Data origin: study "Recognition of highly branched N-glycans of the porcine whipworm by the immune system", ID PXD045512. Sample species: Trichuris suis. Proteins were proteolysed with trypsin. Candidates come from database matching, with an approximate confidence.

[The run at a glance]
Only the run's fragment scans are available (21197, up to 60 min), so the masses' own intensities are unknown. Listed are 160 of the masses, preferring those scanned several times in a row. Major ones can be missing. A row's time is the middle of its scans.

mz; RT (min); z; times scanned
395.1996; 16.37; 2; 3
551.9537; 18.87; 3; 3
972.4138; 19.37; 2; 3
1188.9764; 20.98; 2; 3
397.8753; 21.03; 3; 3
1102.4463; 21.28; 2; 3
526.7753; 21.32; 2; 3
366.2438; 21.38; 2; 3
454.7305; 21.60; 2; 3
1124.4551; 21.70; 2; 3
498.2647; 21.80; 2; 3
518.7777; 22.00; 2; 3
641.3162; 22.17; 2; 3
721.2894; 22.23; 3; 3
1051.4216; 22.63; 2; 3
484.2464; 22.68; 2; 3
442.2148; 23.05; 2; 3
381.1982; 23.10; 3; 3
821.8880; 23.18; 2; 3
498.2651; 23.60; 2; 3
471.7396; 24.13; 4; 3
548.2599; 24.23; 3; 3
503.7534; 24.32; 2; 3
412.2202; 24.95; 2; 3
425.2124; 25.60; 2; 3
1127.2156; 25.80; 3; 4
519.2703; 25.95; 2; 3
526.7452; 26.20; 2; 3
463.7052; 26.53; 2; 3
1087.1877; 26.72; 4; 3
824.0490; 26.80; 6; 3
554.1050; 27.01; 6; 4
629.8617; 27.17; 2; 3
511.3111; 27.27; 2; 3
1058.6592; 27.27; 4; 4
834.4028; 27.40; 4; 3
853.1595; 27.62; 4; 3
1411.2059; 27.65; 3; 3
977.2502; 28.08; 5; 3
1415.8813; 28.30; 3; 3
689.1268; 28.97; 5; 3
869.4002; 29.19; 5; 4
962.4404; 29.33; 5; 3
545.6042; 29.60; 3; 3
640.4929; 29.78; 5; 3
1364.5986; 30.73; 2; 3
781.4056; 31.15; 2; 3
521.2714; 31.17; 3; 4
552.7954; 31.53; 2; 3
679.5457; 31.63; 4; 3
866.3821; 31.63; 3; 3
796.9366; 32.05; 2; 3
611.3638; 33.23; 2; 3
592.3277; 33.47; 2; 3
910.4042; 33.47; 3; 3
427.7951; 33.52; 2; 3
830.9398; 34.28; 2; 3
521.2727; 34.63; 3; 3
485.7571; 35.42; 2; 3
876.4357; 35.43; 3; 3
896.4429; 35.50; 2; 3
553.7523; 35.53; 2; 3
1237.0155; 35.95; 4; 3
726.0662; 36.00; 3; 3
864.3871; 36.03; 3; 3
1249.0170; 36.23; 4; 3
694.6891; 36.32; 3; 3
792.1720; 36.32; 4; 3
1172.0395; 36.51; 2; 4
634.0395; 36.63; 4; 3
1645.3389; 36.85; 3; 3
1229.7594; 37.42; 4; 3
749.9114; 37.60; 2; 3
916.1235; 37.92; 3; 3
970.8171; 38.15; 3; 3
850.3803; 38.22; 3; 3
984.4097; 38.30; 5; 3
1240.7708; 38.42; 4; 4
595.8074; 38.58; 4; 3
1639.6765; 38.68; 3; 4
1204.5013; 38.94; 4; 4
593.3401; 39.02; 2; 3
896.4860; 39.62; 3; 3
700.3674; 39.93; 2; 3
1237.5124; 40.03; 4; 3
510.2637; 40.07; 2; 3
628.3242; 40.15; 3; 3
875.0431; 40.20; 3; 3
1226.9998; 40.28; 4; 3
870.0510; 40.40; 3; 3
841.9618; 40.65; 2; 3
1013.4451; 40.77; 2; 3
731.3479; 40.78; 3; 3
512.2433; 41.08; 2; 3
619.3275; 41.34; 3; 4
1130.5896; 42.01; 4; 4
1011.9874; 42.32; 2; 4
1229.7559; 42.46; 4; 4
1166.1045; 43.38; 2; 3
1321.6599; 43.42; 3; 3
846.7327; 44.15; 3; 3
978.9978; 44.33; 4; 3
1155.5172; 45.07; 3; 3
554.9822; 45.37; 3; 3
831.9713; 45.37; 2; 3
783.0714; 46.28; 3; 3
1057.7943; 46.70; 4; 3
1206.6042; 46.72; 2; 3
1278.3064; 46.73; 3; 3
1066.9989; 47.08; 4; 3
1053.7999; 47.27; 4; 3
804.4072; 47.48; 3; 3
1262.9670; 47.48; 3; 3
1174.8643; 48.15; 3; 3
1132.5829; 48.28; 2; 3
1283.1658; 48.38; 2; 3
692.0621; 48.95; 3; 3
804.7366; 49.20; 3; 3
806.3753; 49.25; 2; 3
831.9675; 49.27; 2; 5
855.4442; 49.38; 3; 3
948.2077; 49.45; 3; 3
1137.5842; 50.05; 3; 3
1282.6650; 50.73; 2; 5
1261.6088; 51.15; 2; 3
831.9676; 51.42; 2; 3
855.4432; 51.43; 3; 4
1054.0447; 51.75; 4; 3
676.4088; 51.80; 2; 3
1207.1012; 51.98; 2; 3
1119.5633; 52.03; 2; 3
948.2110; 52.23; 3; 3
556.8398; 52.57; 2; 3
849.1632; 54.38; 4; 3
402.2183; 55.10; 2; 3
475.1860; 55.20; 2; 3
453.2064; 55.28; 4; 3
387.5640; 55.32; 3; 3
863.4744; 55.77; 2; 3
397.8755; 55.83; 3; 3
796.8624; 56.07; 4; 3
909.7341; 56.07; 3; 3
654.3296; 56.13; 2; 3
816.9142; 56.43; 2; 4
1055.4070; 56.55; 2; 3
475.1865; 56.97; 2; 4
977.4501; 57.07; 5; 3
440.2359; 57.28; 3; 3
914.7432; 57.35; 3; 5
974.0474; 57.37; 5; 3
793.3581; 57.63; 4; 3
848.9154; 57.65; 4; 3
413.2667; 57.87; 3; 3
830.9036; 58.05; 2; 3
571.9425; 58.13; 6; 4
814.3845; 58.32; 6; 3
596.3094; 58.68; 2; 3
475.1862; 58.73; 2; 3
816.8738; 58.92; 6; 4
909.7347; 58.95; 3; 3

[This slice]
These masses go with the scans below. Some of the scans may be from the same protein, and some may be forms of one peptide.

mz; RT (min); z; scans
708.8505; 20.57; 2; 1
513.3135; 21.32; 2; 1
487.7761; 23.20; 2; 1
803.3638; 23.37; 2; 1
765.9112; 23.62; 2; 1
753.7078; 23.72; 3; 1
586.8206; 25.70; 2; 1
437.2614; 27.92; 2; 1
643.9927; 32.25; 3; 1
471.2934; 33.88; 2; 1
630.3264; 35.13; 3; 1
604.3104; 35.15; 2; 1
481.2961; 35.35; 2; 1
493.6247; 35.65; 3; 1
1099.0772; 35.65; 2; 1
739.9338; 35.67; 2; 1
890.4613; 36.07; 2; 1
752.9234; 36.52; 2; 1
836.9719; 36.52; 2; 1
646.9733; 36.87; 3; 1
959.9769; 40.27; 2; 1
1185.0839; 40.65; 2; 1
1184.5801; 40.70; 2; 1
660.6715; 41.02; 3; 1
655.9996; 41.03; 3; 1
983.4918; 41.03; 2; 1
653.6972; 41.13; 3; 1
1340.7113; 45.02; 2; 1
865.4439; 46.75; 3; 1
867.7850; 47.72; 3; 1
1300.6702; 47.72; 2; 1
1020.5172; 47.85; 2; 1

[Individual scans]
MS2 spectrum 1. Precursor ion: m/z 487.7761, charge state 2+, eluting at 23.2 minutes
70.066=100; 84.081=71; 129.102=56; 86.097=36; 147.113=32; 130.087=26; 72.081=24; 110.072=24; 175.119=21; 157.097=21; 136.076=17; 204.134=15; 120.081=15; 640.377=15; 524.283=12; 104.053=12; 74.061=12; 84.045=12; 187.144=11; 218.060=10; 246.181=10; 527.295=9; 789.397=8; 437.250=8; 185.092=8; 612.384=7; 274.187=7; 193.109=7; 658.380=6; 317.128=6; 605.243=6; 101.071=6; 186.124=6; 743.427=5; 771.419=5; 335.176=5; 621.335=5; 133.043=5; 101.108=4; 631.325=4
Ion assignments:
ion	m/z
K-17 immonium	84.081
y1-18	129.102
L/I immonium	86.097
y1	147.113
y1-17	130.087
y2	204.134
b6	640.377
M immonium	104.053
E-18 immonium	84.045
b5	527.295
a6	612.384
y2-18	186.124
a7	743.427
b7	771.419
y3	335.176
K immonium	101.108
Hits: {"GRAELLMGK": "strong"}

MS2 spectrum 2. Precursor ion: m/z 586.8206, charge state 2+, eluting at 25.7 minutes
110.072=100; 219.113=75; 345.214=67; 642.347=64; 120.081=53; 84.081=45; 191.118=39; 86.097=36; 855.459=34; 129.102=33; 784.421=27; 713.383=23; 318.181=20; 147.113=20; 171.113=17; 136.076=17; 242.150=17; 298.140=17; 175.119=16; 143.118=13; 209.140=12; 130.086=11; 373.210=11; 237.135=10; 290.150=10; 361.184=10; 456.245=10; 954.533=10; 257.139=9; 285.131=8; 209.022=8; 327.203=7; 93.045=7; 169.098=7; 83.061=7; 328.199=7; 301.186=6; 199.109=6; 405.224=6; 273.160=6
Ion assignments:
ion	m/z
b2	219.113
y3	345.214
y6	642.347
F immonium	120.081
K-17 immonium	84.081
a2	191.118
y9	855.459
y1-18	129.102
y8	784.421
y7	713.383
b3	318.181
y1	147.113
int. AV	171.113
int. AVA	242.150
int. PAE	298.140
int. AV-28	143.118
y1-17	130.086
y4-18	456.245
y10	954.533
y3-18	327.203
int. AP	169.098
int. PT	199.109
Hits: {"FAVAAAPAEPTK": "very strong"}

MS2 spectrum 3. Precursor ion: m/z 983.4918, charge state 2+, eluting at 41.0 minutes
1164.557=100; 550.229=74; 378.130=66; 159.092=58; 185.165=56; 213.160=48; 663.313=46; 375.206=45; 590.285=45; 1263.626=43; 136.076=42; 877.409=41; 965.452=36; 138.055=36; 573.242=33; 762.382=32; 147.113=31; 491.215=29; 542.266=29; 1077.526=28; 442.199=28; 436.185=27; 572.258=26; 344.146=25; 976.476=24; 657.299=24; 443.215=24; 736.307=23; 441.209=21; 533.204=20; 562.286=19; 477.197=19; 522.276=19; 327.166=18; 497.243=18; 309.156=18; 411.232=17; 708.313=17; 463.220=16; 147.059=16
Ion assignments:
ion	m/z
y10	1164.557
y4	550.229
int. FDD	378.130
a2	185.165
b2	213.160
y5	663.313
b5	590.285
y11	1263.626
y7	877.409
y6	762.382
y1	147.113
int. FDDL	491.215
y9	1077.526
y3	436.185
int. DDL	344.146
y8	976.476
int. DDLV	443.215
y4-17	533.204
a5	562.286
int. VFDD	477.197
Hits: {"IVFDDLVSTVDVINC[+57.0215]EK": "very strong"}

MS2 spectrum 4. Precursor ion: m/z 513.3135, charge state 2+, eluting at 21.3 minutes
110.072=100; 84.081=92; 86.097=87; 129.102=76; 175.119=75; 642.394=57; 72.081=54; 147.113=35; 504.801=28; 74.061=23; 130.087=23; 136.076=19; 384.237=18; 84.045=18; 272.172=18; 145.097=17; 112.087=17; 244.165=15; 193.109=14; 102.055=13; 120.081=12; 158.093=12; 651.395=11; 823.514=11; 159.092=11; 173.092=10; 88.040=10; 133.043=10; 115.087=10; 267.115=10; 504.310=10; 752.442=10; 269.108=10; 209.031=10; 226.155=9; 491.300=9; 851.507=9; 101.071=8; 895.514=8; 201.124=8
Ion assignments:
ion	m/z
L/I immonium	86.097
y1	175.119
y6	642.394
V immonium	72.081
p-17^2	504.801
T immonium	74.061
b3	384.237
R-17 immonium	112.087
y1-17	158.093
b6	651.395
a8	823.514
p-18^2	504.310
b7	752.442
b8	851.507
y8-17	895.514
Hits: {"INRPAVTVR": "very strong"}

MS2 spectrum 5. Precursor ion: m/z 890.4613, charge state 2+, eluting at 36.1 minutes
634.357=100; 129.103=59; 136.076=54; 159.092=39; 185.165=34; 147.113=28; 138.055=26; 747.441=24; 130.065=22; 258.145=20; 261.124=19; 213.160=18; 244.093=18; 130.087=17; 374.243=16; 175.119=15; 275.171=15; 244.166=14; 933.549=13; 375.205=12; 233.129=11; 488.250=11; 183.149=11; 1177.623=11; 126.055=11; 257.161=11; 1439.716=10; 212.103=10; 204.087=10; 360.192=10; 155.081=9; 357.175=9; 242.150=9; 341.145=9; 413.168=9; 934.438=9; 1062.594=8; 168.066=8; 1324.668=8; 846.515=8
Ion assignments:
ion	m/z
y5	634.357
y1-18	129.103
Y immonium	136.076
a2	185.165
y1	147.113
y6	747.441
y2-17	258.145
int. PY	261.124
b2	213.160
int. QD	244.093
y1-17	130.087
y3	374.243
y2	275.171
y8	933.549
int. PY-28	233.129
int. PYVQ	488.250
y10	1177.623
y2-18	257.161
y12	1439.716
int. PYV	360.192
int. LQ	242.150
y9	1062.594
y11	1324.668
y7	846.515
Hits: {"VLQDFDESVLPYVQK": "very strong"}

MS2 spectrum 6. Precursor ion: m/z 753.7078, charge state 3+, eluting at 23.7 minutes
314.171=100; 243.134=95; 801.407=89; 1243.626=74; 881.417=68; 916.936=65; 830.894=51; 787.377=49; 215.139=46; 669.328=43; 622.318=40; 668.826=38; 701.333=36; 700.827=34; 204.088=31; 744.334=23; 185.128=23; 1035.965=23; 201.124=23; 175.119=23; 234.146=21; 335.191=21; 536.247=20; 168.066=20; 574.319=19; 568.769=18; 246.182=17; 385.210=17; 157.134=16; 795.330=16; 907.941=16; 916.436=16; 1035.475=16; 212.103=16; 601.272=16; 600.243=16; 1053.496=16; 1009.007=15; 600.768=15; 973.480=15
Ion assignments:
ion	m/z
b3	314.171
b2	243.134
y12	1243.626
y18^2	881.417
y19^2	916.936
y17^2	830.894
y16^2	787.377
a2	215.139
y12^2	622.318
int. AL	185.128
y2	234.146
y3	335.191
y6	574.319
int. EALA	385.210
int. AL-28	157.134
y20^2	973.480
Hits: {"LEALATSGGSEPASEREPAATSK": "strong"}

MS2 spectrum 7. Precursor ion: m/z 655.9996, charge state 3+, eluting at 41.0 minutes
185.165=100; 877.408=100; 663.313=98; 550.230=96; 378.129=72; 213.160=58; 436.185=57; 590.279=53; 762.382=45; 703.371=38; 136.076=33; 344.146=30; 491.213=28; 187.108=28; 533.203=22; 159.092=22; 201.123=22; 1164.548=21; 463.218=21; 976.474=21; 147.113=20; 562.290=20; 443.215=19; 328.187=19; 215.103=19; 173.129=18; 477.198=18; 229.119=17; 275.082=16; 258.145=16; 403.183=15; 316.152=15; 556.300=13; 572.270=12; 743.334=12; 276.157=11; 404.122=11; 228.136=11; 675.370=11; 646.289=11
Same neutral mass as scan 3, at another charge and at about the same time. Shared peaks include that scan's y1, y3, y4, y5, y6, y7, y8 and y10.
Ion assignments:
ion	m/z
a2	185.165
y7	877.408
y5	663.313
y4	550.230
int. FDD	378.129
b2	213.160
y3	436.185
b5	590.279
y6	762.382
b6	703.371
int. DDL	344.146
int. FDDL	491.213
int. VS	187.108
y4-17	533.203
int. TV	201.123
y10	1164.548
y8	976.474
y1	147.113
a5	562.290
int. DDLV	443.215
int. DLV	328.187
int. VD	215.103
int. TV-28	173.129
int. VFDD	477.198
int. DL	229.119
int. NC[+57.0215]	275.082
y2-18	258.145
int. STVD	403.183
int. TVD	316.152
b5-18	572.270
y2	276.157
int. NC[+57.0215]E	404.122
int. IN	228.136
a6	675.370
y5-17	646.289
Hits: {"IVFDDLVSTVDVINC[+57.0215]EK": "very strong"}

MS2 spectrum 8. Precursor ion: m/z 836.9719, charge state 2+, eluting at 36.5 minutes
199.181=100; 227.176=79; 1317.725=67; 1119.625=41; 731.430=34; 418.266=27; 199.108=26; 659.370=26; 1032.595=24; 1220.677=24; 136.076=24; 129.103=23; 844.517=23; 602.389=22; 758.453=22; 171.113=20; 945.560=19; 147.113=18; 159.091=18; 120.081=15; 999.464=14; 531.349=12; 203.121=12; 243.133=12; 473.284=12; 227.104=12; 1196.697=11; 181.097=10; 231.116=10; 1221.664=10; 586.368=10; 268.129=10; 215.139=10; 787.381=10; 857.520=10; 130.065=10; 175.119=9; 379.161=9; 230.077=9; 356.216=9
Ion assignments:
ion	m/z
a2	199.181
b2	227.176
y13	1317.725
y11	1119.625
y7	731.430
y4	418.266
int. PT	199.108
y13^2	659.370
y10	1032.595
y12	1220.677
y1-18	129.103
y8	844.517
y6	602.389
int. PT-28	171.113
y9	945.560
y1	147.113
y5	531.349
int. LE	243.133
y9^2	473.284
int. EP	227.104
int. PT-18	181.097
int. TI	215.139
b3	356.216
Hits: {"LLEPTSSTIEAISALK": "very strong"}
Probably co-isolated: NDANPATHAFVSSPELVTAIGLAGR, 3+, precursor 836.76. Ions: y1 175.119, b2 230.077, y6 586.368, y8 758.453, y9 857.520, y12 1196.697

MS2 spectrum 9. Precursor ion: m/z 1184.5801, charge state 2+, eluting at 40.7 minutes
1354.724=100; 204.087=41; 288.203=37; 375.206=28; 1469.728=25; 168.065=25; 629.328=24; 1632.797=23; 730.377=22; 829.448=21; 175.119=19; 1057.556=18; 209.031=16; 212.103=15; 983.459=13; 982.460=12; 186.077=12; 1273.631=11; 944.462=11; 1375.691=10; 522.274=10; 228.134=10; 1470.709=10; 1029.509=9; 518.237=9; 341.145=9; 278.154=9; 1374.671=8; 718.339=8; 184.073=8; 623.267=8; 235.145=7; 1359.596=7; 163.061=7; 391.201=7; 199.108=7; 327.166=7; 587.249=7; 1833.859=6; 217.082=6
Ion assignments:
ion	m/z
y12	1354.724
y2	288.203
y13	1469.728
y5	629.328
y14	1632.797
y6	730.377
y7	829.448
y1	175.119
y9	1057.556
y8	944.462
b7-18	718.339
b6	623.267
a2	235.145
int. TP	199.108
int. DT	217.082
Hits: {"VYDTGSIYDPSILDVTPEDLR": "very strong"}

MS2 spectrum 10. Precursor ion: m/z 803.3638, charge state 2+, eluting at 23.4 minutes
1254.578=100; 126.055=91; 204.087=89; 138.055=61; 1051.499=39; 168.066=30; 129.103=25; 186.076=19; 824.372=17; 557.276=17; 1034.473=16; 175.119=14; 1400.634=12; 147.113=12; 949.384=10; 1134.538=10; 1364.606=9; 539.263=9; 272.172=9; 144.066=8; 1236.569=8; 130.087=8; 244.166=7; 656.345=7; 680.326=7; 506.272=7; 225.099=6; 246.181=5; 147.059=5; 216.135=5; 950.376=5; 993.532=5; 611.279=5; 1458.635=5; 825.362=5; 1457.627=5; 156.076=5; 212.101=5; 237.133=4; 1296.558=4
Ion assignments: none made
Hits: none found

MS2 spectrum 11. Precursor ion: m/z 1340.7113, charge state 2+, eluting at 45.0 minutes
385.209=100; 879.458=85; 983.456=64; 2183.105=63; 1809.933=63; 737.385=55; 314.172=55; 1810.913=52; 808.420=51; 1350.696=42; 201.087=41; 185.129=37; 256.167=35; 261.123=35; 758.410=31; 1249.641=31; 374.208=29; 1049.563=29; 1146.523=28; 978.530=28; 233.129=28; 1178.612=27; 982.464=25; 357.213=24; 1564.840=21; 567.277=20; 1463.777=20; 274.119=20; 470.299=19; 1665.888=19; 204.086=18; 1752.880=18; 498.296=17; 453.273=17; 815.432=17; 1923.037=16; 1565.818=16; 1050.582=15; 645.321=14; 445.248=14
Ion assignments:
ion	m/z
b4	385.209
y8	879.458
y21	2183.105
y18	1809.933
y6	737.385
int. IAE	314.172
y7	808.420
y13	1350.696
int. AE	201.087
b2	185.129
b3	256.167
int. PY	261.123
b7	758.410
y12	1249.641
int. LPY	374.208
y10	1049.563
y9	978.530
int. PY-28	233.129
y11	1178.612
a4	357.213
y15	1564.840
y4	567.277
y14	1463.777
a5	470.299
y16	1665.888
b5	498.296
y19	1923.037
Hits: {"AIAELPYLGSTTLTAEAVAAGLEQYK": "very strong"}

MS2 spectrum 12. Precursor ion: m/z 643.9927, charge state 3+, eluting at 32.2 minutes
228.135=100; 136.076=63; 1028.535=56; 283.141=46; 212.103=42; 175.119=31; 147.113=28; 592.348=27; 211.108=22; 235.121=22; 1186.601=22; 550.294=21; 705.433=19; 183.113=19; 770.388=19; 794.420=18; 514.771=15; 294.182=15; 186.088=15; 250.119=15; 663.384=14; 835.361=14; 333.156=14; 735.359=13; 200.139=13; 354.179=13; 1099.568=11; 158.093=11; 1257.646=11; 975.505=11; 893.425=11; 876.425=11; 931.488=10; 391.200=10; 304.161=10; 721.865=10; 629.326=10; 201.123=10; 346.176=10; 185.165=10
Ion assignments:
ion	m/z
b2	228.135
Y immonium	136.076
y9	1028.535
int. PNA	283.141
int. PN	212.103
y1	147.113
b2-17	211.108
int. PH	235.121
y11	1186.601
y5	550.294
y3^2	183.113
y15^2	770.388
y7	794.420
y9^2	514.771
y2	294.182
int. NA	186.088
y6	663.384
int. NAF	333.156
a2	200.139
int. PNAA	354.179
y10	1099.568
int. NA-28	158.093
y12	1257.646
y8	931.488
b3	391.200
y14^2	721.865
y12^2	629.326
Hits: {"INYPNAASAPHMIANAFK": "very strong"}

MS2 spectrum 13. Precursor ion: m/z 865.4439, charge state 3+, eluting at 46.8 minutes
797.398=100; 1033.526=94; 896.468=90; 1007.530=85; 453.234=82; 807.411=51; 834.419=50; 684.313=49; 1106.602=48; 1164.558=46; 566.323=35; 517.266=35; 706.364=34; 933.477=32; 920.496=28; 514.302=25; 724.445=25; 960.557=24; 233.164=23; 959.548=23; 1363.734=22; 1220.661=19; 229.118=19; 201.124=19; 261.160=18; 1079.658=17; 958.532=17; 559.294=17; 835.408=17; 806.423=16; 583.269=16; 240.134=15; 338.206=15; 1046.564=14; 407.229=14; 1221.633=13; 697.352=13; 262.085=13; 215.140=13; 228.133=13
Ion assignments:
ion	m/z
y8	1007.530
y6	807.411
y9	1106.602
y5	706.364
y7	920.496
y12	1363.734
y4	559.294
b2	262.085
Hits: {"TC[+57.0215]STIGDVVGQLGSLVSLTFQQQR": "strong"}

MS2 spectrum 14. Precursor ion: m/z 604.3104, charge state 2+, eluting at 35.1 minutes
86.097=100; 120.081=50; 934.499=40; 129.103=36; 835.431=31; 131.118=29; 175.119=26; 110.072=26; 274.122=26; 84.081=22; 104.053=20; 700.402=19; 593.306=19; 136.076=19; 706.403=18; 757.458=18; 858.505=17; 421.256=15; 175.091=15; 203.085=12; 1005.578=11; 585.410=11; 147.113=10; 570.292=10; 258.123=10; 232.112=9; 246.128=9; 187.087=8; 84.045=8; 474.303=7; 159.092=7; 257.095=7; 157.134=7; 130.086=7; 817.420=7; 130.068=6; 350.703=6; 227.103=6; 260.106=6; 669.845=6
Ion assignments:
ion	m/z
L/I immonium	86.097
F immonium	120.081
y8	934.499
y7	835.431
y1	175.119
b2	274.122
y5	593.306
y3	421.256
int. C[+57.0215]V-28	232.112
a2	246.128
E-18 immonium	84.045
y7-18	817.420
int. C[+57.0215]V	260.106
Hits: {"LC[+57.0215]VELGDFVR": "very strong"}

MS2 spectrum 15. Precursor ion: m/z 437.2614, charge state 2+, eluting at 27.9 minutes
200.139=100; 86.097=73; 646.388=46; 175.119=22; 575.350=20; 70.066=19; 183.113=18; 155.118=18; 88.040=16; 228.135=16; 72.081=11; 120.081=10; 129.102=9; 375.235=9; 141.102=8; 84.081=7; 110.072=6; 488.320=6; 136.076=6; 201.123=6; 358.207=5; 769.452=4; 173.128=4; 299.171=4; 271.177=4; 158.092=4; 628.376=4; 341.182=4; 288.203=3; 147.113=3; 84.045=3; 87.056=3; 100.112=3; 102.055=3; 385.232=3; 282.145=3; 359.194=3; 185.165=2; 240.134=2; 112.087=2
Ion assignments:
ion	m/z
a2	200.139
L/I immonium	86.097
y6	646.388
y1	175.119
y5	575.350
int. SI-18	183.113
b2	228.135
y3	375.235
y4	488.320
int. SI	201.123
y3-17	358.207
int. SI-28	173.128
b3	299.171
a3	271.177
y1-17	158.092
y6-18	628.376
y2	288.203
a1	87.056
b3-17	282.145
int. ASIS	359.194
R-17 immonium	112.087
Hits: {"NIASISLR": "very strong"}

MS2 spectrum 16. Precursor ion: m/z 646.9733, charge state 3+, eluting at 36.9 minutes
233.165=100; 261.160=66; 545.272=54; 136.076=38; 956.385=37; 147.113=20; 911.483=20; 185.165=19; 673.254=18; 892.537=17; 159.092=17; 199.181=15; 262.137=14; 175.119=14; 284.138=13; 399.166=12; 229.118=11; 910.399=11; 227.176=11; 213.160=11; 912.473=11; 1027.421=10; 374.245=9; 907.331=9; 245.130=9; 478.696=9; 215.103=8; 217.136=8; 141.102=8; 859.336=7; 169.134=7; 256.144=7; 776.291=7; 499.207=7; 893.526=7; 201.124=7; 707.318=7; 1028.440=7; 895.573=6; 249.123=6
Ion assignments:
ion	m/z
a2	233.165
b2	261.160
y4	545.272
Y immonium	136.076
y1	147.113
W immonium	159.092
int. IL-28	199.181
y2	262.137
int. PW	284.138
int. DPW	399.166
y7	910.399
int. IL	227.176
b3	374.245
int. LM	245.130
int. LM-28	217.136
int. PW-28	256.144
Hits: {"IFILMTDGHSYDPWDK with an M+1 precursor": "moderate"}

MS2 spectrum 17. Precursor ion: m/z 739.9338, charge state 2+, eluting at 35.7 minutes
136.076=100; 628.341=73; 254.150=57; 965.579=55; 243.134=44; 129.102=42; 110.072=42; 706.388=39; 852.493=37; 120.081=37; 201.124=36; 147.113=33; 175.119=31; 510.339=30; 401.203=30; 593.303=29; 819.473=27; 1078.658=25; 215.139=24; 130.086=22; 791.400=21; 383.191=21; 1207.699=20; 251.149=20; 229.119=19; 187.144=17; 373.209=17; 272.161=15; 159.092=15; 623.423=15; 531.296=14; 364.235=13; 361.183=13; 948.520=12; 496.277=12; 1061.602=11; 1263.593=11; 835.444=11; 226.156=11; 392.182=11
Ion assignments:
ion	m/z
b3-18	254.150
y8	965.579
y1-18	129.102
H immonium	110.072
y7	852.493
y1	147.113
y4	510.339
b4	401.203
y9	1078.658
y1-17	130.086
b4-18	383.191
y10	1207.699
a4	373.209
b3	272.161
y5	623.423
int. IHL	364.235
b5-18	496.277
Hits: {"GTIEILNDIHLIK": "very strong"}
Probably co-isolated: DLYANTVLSGGSTM[+15.9949]YPGIADR, 3+, precursor 739.69. Ions: y1 175.119, b2 229.119, y3 361.183, b3 392.182, y6 628.341, y7 791.400

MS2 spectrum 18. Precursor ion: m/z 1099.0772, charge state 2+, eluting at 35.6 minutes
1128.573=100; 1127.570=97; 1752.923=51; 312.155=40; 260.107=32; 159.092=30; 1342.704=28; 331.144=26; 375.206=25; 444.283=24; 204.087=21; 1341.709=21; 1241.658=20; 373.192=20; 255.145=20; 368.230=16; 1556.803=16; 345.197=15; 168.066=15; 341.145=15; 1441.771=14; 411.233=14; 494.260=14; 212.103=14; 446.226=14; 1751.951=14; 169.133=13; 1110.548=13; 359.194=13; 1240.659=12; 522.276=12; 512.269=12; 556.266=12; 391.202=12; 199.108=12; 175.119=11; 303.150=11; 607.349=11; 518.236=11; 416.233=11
Ion assignments:
ion	m/z
y11+i	1128.573
y11	1127.570
int. PVD	312.155
b3	260.107
y13+i	1342.704
y13	1341.709
y12+i	1241.658
b4	373.192
a4	345.197
y4	446.226
y11-17	1110.548
y3	359.194
y12	1240.659
Hits: {"AGMIAPVDVTLPAQNTGLSPDK with an M+2 precursor": "moderate", "AGMIAPVDVTLPAQN[+0.9840]TGLSPDK with an M+1 precursor": "very weak", "AGMIAPVDVTLPAQ[+0.9840]NTGLSPDK with an M+1 precursor": "very weak"}
A deamidated peptide is hard to tell from a heavier isotope of the unmodified one.

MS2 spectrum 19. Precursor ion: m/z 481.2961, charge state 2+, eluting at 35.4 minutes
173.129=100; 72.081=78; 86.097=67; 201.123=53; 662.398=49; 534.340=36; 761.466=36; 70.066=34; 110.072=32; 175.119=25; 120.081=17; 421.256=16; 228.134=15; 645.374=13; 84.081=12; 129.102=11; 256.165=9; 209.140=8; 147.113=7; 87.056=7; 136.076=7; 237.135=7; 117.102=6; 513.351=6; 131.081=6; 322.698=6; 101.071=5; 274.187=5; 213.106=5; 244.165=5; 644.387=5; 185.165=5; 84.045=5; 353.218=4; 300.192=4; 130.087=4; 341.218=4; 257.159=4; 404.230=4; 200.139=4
Ion assignments:
ion	m/z
a2	173.129
V immonium	72.081
L/I immonium	86.097
b2	201.123
y5	662.398
y4	534.340
y6	761.466
y1	175.119
F immonium	120.081
y3	421.256
int. VQ	228.134
y5-17	645.374
Q immonium	101.071
y2	274.187
Q-17 immonium	84.045
b3	300.192
int. LVQ	341.218
y2-17	257.159
y3-17	404.230
int. VQ-28	200.139
Hits: {"SLVQLFVR": "very strong"}

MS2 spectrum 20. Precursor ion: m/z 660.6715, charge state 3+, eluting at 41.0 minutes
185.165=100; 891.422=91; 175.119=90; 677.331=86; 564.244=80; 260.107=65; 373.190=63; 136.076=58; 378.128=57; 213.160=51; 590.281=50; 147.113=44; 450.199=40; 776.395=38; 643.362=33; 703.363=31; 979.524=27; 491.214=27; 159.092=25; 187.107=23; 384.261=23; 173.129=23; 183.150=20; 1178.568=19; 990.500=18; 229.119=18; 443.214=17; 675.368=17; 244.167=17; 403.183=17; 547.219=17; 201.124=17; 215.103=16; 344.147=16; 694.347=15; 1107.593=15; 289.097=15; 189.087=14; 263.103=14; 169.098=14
Compared with scan 7, this peptide measures about 14.02 Da heavier. The peaks in common include that scan's b2, b5, b6 and y1. Moved by the same mass: scan 7's y3 to 450.199, y4 to 564.244, y5 to 677.331, y6 to 776.395, y7 to 891.422.
Ion assignments:
ion	m/z
a2	185.165
y7	891.422
y5	677.331
y4	564.244
int. FDD	378.128
b2	213.160
b5	590.281
y1	147.113
y3	450.199
y6	776.395
b6	703.363
int. FDDL	491.214
int. VS	187.107
int. TV-28	173.129
y10	1178.568
b9	990.500
int. DL	229.119
int. DDLV	443.214
a6	675.368
int. STVD	403.183
y4-17	547.219
int. TV	201.124
int. VD	215.103
int. DDL	344.147
int. NC[+71.0371]	289.097
int. ST	189.087
int. FD	263.103
int. VS-18	169.098
Hits: {"IVFDDLVSTVDVINC[+71.0371]EK": "moderate"}

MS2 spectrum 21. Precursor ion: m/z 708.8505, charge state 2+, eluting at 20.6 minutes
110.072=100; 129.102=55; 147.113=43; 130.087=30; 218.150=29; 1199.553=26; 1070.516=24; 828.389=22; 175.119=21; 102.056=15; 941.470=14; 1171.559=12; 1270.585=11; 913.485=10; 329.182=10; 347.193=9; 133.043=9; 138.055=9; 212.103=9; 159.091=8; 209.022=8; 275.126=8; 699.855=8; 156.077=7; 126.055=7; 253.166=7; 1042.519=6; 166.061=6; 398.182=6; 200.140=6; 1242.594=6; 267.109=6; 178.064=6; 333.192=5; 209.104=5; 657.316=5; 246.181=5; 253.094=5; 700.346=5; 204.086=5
Ion assignments:
ion	m/z
y1-18	129.102
y1	147.113
y1-17	130.087
y2	218.150
b10	1199.553
b9	1070.516
b7	828.389
E immonium	102.056
b8	941.470
a10	1171.559
b11	1270.585
y3-18	329.182
y3	347.193
p-18^2	699.855
b2-17	253.166
a9	1042.519
y2-18	200.140
a11	1242.594
b5	657.316
p-17^2	700.346
Hits: {"IREEEGNLEEAK": "very strong"}

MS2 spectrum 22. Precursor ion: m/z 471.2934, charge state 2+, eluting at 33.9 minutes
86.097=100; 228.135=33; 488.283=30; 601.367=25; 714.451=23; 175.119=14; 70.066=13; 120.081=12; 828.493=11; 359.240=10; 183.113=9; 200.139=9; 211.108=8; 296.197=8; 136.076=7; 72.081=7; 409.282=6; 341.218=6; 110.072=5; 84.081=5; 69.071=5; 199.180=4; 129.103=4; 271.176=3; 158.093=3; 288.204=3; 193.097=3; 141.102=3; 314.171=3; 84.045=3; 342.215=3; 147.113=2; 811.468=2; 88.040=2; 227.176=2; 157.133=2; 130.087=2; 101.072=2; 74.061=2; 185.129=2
Ion assignments:
ion	m/z
L/I immonium	86.097
b2	228.135
y4	488.283
y5	601.367
y6	714.451
y1	175.119
y7	828.493
y3	359.240
a2	200.139
b2-17	211.108
b3	341.218
int. LI-28	199.180
y2-17	271.176
y1-17	158.093
y2	288.204
int. IEA	314.171
E-18 immonium	84.045
y3-17	342.215
y7-17	811.468
int. LI	227.176
int. AL-28	157.133
int. AL	185.129
Hits: {"INLIEALR": "very strong"}

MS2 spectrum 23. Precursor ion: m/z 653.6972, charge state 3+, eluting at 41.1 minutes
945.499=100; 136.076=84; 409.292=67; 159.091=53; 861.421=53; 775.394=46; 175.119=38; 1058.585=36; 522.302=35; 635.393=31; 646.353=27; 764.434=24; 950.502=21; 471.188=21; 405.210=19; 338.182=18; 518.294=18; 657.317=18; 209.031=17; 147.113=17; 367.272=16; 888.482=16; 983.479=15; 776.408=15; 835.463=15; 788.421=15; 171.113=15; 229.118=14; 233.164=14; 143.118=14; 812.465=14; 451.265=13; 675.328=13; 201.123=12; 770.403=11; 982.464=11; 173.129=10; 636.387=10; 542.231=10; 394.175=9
Ion assignments:
ion	m/z
y8	945.499
y6	775.394
y1	175.119
y9	1058.585
y5	646.353
y3	405.210
y4	518.294
b7-18	657.317
y7	888.482
b8	788.421
b7	675.328
b2	201.123
b8-18	770.403
a2	173.129
Hits: {"VTQTSSAIILGIEQLTER": "very strong"}

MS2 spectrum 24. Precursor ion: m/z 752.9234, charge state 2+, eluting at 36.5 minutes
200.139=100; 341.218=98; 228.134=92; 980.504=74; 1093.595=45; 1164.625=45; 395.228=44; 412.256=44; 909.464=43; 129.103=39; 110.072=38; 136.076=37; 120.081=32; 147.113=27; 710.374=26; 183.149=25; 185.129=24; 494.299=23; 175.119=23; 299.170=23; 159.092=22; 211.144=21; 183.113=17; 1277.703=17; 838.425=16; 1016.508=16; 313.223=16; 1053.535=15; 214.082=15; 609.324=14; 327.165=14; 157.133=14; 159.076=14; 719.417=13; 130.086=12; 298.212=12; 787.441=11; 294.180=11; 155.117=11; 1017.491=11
Ion assignments:
ion	m/z
a2	200.139
b3	341.218
b2	228.134
y9	980.504
y10	1093.595
y11	1164.625
y3	395.228
b4	412.256
y8	909.464
y1-18	129.103
F immonium	120.081
y1	147.113
y6	710.374
int. LA	185.129
y4	494.299
y12	1277.703
y7	838.425
a3	313.223
y5	609.324
int. LA-28	157.133
y1-17	130.086
int. LLA	298.212
y2	294.180
Hits: {"NLLAIAAQTDVTFK": "very strong"}

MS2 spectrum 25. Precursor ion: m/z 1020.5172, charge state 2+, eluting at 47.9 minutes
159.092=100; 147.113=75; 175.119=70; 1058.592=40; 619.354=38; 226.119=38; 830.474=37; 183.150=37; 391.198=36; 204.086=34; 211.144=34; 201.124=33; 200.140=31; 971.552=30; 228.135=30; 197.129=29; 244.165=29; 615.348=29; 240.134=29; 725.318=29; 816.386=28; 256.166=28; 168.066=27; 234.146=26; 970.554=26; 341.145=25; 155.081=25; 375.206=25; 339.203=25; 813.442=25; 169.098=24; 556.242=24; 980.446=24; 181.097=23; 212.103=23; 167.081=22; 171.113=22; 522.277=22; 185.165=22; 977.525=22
Ion assignments: none made
Hits: unidentified

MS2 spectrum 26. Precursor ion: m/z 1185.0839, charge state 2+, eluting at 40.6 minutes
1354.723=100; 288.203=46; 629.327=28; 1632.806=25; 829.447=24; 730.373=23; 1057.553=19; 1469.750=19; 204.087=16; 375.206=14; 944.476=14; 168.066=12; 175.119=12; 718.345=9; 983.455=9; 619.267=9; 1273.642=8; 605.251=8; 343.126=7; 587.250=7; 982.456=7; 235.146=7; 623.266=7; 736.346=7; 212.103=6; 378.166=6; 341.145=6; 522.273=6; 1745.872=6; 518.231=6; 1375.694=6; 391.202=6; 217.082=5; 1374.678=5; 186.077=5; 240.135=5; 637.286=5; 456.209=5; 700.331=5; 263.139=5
Ion assignments:
ion	m/z
y12	1354.723
y2	288.203
y5	629.327
y14	1632.806
y7	829.447
y6	730.373
y9	1057.553
y13	1469.750
y8	944.476
y1	175.119
b7-18	718.345
a2	235.146
b6	623.266
b7	736.346
b3	378.166
int. DT	217.082
b2	263.139
Hits: {"VYDTGSIYDPSILDVTPEDLR with an M+1 precursor": "very strong"}

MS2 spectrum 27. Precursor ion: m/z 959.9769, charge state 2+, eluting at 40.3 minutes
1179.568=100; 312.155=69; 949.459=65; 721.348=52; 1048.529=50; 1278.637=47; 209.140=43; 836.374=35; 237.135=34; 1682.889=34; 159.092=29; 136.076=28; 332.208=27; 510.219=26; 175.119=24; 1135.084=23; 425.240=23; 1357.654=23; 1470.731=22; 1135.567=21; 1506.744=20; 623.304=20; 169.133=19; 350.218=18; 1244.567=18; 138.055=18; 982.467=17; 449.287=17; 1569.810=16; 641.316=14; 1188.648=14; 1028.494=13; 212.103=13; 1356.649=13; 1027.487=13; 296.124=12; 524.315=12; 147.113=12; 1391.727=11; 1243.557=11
Ion assignments:
ion	m/z
y11	1179.568
int. PVD	312.155
y9	949.459
y7	721.348
y10	1048.529
y12	1278.637
y8	836.374
b5-18	510.219
y1	175.119
int. PVDL	425.240
y14	1506.744
b6-18	623.304
b6	641.316
b3-18	296.124
y13	1391.727
Hits: {"ESPVDLVMVIDSSGSVER": "very strong"}
Probably co-isolated: HVLVILTDMSSYAEALR, 2+, precursor 959.51. Ions: b2 237.135, b3 350.218, b4 449.287, y9 1027.487, y11 1243.557, y12 1356.649

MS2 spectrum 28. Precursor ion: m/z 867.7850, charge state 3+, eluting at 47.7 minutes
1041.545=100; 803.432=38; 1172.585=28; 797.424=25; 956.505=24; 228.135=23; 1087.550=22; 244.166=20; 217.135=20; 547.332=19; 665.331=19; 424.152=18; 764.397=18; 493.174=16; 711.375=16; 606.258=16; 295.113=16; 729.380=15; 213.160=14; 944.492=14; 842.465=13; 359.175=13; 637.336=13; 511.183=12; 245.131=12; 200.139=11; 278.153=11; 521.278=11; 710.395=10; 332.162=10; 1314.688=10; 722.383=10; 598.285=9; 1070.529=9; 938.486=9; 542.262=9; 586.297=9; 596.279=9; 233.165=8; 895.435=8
Ion assignments:
ion	m/z
y9	1041.545
y10	1172.585
y7	797.424
b10	956.505
b3	228.135
b11	1087.550
y5	547.332
int. PFSYGL	665.331
b8-18	711.375
b8	729.380
int. LV	213.160
y8	944.492
b9	842.465
int. LNM	359.175
int. ML	245.131
a3	200.139
y2	278.153
y9^2	521.278
y6	710.395
int. PFS	332.162
b13	1314.688
b7-18	598.285
b11-17	1070.529
b10-18	938.486
Hits: {"VGASEATLLNMLNIMPFSYGLVMK with an M+2 precursor": "very strong"}

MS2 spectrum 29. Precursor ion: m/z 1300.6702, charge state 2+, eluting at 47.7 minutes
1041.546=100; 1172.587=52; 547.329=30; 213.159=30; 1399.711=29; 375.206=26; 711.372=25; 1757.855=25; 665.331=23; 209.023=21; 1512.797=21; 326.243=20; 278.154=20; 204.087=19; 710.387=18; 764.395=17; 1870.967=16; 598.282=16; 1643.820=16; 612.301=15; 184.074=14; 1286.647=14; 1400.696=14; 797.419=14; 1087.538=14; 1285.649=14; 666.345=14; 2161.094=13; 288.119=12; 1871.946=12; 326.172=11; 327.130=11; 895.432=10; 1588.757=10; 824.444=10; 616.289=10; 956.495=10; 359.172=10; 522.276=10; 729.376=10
Ion assignments:
ion	m/z
y9	1041.546
y10	1172.587
y5	547.329
int. LV	213.159
y12	1399.711
b8-18	711.372
y15	1757.855
int. PFSYGL	665.331
y13	1512.797
y2	278.154
y6	710.387
y16	1870.967
b7-18	598.282
y14	1643.820
y11+i	1286.647
y7	797.419
b11	1087.538
y11	1285.649
int. ASE	288.119
b18-18	1871.946
b9-18	824.444
b7	616.289
b10	956.495
int. LNM	359.172
b8	729.376
Hits: {"VGASEATLLNMLNIMPFSYGLVMK with an M+1 precursor": "very strong"}

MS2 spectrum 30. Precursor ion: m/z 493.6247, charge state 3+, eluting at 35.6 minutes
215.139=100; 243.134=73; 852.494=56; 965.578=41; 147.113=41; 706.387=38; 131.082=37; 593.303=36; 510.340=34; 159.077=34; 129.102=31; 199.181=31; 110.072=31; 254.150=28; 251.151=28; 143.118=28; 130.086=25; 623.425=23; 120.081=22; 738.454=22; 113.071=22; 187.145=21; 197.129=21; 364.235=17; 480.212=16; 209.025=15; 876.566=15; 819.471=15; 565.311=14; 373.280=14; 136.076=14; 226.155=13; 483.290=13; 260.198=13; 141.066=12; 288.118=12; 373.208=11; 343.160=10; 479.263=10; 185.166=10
The same neutral mass as scan 17, at another charge and at about the same time. Recurring here: scan 17's y1, y4, y5, y7 and y8.
Ion assignments:
ion	m/z
int. TI	215.139
int. IE	243.134
y7	852.494
y8	965.578
y1	147.113
a2	131.082
y4	510.340
b2	159.077
y1-18	129.102
H immonium	110.072
b3-18	254.150
int. IH	251.151
y1-17	130.086
y5	623.425
y6	738.454
y3^2	187.145
int. TI-18	197.129
int. IHL	364.235
y3	373.280
y8^2	483.290
y2	260.198
b2-18	141.066
int. LND	343.160
int. DIHL	479.263
Hits: {"GTIEILNDIHLIK": "very strong"}

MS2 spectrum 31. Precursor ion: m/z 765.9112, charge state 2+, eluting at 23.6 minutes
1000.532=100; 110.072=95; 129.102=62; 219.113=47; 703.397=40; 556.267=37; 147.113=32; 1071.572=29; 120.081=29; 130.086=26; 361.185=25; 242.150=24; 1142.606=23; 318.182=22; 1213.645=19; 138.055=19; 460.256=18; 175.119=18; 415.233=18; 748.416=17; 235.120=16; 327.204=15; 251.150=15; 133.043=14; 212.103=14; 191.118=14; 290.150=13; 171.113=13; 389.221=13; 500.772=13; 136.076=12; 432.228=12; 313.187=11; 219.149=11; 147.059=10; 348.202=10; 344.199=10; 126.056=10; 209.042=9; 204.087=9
Against scan 2, this peptide measures about 358.18 Da heavier. The peaks in common include scan 2's b2, b3 and y1. Shifted by that mass: scan 2's y3 to 703.397 (y6 here), y6 to 1000.532 (y9 here), y7 to 1071.572 (y10 here), y8 to 1142.606 (y11 here), y9 to 1213.645 (y12 here).
Ion assignments:
ion	m/z
y9	1000.532
y1-18	129.102
b2	219.113
y6	703.397
y1	147.113
y10	1071.572
F immonium	120.081
y1-17	130.086
int. AVA	242.150
y11	1142.606
b3	318.182
y12	1213.645
b5	460.256
int. PTK	327.204
a2	191.118
int. AV	171.113
b4	389.221
y9^2	500.772
int. AVAA	313.187
Hits: {"FAVAAAPAEPTKETK": "very strong"}

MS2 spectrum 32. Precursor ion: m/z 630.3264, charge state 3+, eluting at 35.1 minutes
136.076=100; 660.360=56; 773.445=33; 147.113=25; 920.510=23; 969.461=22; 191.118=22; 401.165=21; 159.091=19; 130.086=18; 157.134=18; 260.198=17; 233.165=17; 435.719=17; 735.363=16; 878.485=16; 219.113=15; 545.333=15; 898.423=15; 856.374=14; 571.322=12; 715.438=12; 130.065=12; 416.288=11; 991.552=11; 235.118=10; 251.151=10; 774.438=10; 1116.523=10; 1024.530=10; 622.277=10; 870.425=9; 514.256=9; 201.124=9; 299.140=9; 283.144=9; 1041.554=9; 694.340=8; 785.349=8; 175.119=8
Ion assignments:
ion	m/z
Y immonium	136.076
y1	147.113
y1-17	130.086
a2	157.134
y9	1024.530
Hits: {"ALQLEYFFTTGKDEVK": "weak"}

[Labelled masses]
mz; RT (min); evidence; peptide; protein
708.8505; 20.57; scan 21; IREEEGNLEEAK; PCI domain-containing protein (A0A085N885)
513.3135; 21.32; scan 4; INRPAVTVR; PCI domain-containing protein (A0A085N885)
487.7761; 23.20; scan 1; GRAELLMGK; 60S acidic ribosomal protein P0 (A0A085M1L2)
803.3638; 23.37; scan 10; unknown; -
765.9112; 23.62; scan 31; FAVAAAPAEPTKETK; 60S acidic ribosomal protein P0 (A0A085M1L2)
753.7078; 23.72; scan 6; LEALATSGGSEPASEREPAATSK; Adenylyl cyclase-associated protein (A0A085MDG9)
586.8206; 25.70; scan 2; FAVAAAPAEPTK; 60S acidic ribosomal protein P0 (A0A085M1L2)
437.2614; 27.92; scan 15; NIASISLR; 60S acidic ribosomal protein P0 (A0A085M1L2)
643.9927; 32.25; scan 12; INYPNAASAPHMIANAFK; 60S acidic ribosomal protein P0 (A0A085M1L2)
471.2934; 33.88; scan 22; INLIEALR; PCI domain-containing protein (A0A085N885)
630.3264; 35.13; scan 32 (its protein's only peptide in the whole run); ALQLEYFFTTGKDEVK (uncertain); Obg-like ATPase 1 (A0A085ND19), if the peptide is right (rests on one peptide)
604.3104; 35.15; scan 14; LC[+57.0215]VELGDFVR; PCI domain-containing protein (A0A085N885)
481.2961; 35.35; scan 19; SLVQLFVR; PCI domain-containing protein (A0A085N885)
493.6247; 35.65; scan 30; GTIEILNDIHLIK; 60S acidic ribosomal protein P0 (A0A085M1L2)
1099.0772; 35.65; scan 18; AGMIAPVDVTLPAQNTGLSPDK with an M+2 precursor (uncertain); 60S acidic ribosomal protein P0 (A0A085M1L2)
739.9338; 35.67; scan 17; GTIEILNDIHLIK; 60S acidic ribosomal protein P0 (A0A085M1L2)
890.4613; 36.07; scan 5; VLQDFDESVLPYVQK; Adenylyl cyclase-associated protein (A0A085MDG9)
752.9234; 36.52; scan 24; NLLAIAAQTDVTFK; 60S acidic ribosomal protein P0 (A0A085M1L2)
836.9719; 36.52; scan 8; LLEPTSSTIEAISALK; Adenylyl cyclase-associated protein (A0A085MDG9)
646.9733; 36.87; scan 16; IFILMTDGHSYDPWDK with an M+1 precursor (uncertain); VWFA domain-containing protein (A0A085NJJ8), if the peptide is right
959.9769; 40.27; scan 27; ESPVDLVMVIDSSGSVER; VWFA domain-containing protein (A0A085NJJ8)
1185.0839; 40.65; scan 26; VYDTGSIYDPSILDVTPEDLR with an M+1 precursor; 60S acidic ribosomal protein P0 (A0A085M1L2)
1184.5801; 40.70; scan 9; VYDTGSIYDPSILDVTPEDLR; 60S acidic ribosomal protein P0 (A0A085M1L2)
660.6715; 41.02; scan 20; IVFDDLVSTVDVINC[+71.0371]EK (uncertain); Adenylyl cyclase-associated protein (A0A085MDG9), if the peptide is right
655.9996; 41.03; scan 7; IVFDDLVSTVDVINC[+57.0215]EK; Adenylyl cyclase-associated protein (A0A085MDG9)
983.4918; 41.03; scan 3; IVFDDLVSTVDVINC[+57.0215]EK; Adenylyl cyclase-associated protein (A0A085MDG9)
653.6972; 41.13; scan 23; VTQTSSAIILGIEQLTER; VWFA domain-containing protein (A0A085NJJ8)
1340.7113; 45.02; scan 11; AIAELPYLGSTTLTAEAVAAGLEQYK; VWFA domain-containing protein (A0A085NJJ8)
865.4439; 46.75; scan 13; TC[+57.0215]STIGDVVGQLGSLVSLTFQQQR; Adenylyl cyclase-associated protein (A0A085MDG9)
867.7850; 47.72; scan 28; VGASEATLLNMLNIMPFSYGLVMK with an M+2 precursor; 60S acidic ribosomal protein P0 (A0A085M1L2)
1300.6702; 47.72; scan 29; VGASEATLLNMLNIMPFSYGLVMK with an M+1 precursor; 60S acidic ribosomal protein P0 (A0A085M1L2)
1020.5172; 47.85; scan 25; unknown; -

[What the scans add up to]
- Scans 1, 2, 9, 12, 15, 17, 18, 24, 26, 28, 29, 30 and 31: 10 peptides of 60S acidic ribosomal protein P0 (M513_08008, A0A085M1L2). These scans cover residues 49-57, 113-134, 150-162, 167-190, 192-212, 221-260 and 275-289 of its 315 residues.
- Scans 3, 5, 6, 7, 8 and 13: 5 peptides of Adenylyl cyclase-associated protein (M513_03906, A0A085MDG9). These scans cover residues 29-66, 70-93, 113-128 and 388-404 of its 482 residues. Scan 20 may belong here too.
- Scans 4, 14, 19, 21 and 22: 5 peptides of PCI domain-containing protein (M513_09619, A0A085N885). These scans cover residues 150-157, 180-191, 220-229, 334-341 and 439-447 of its 497 residues.
- Scans 11, 23 and 27: 3 peptides of VWFA domain-containing protein (M513_02010, A0A085NJJ8). These scans cover residues 36-53, 105-130 and 304-321 of its 404 residues. Scan 16 may belong here too.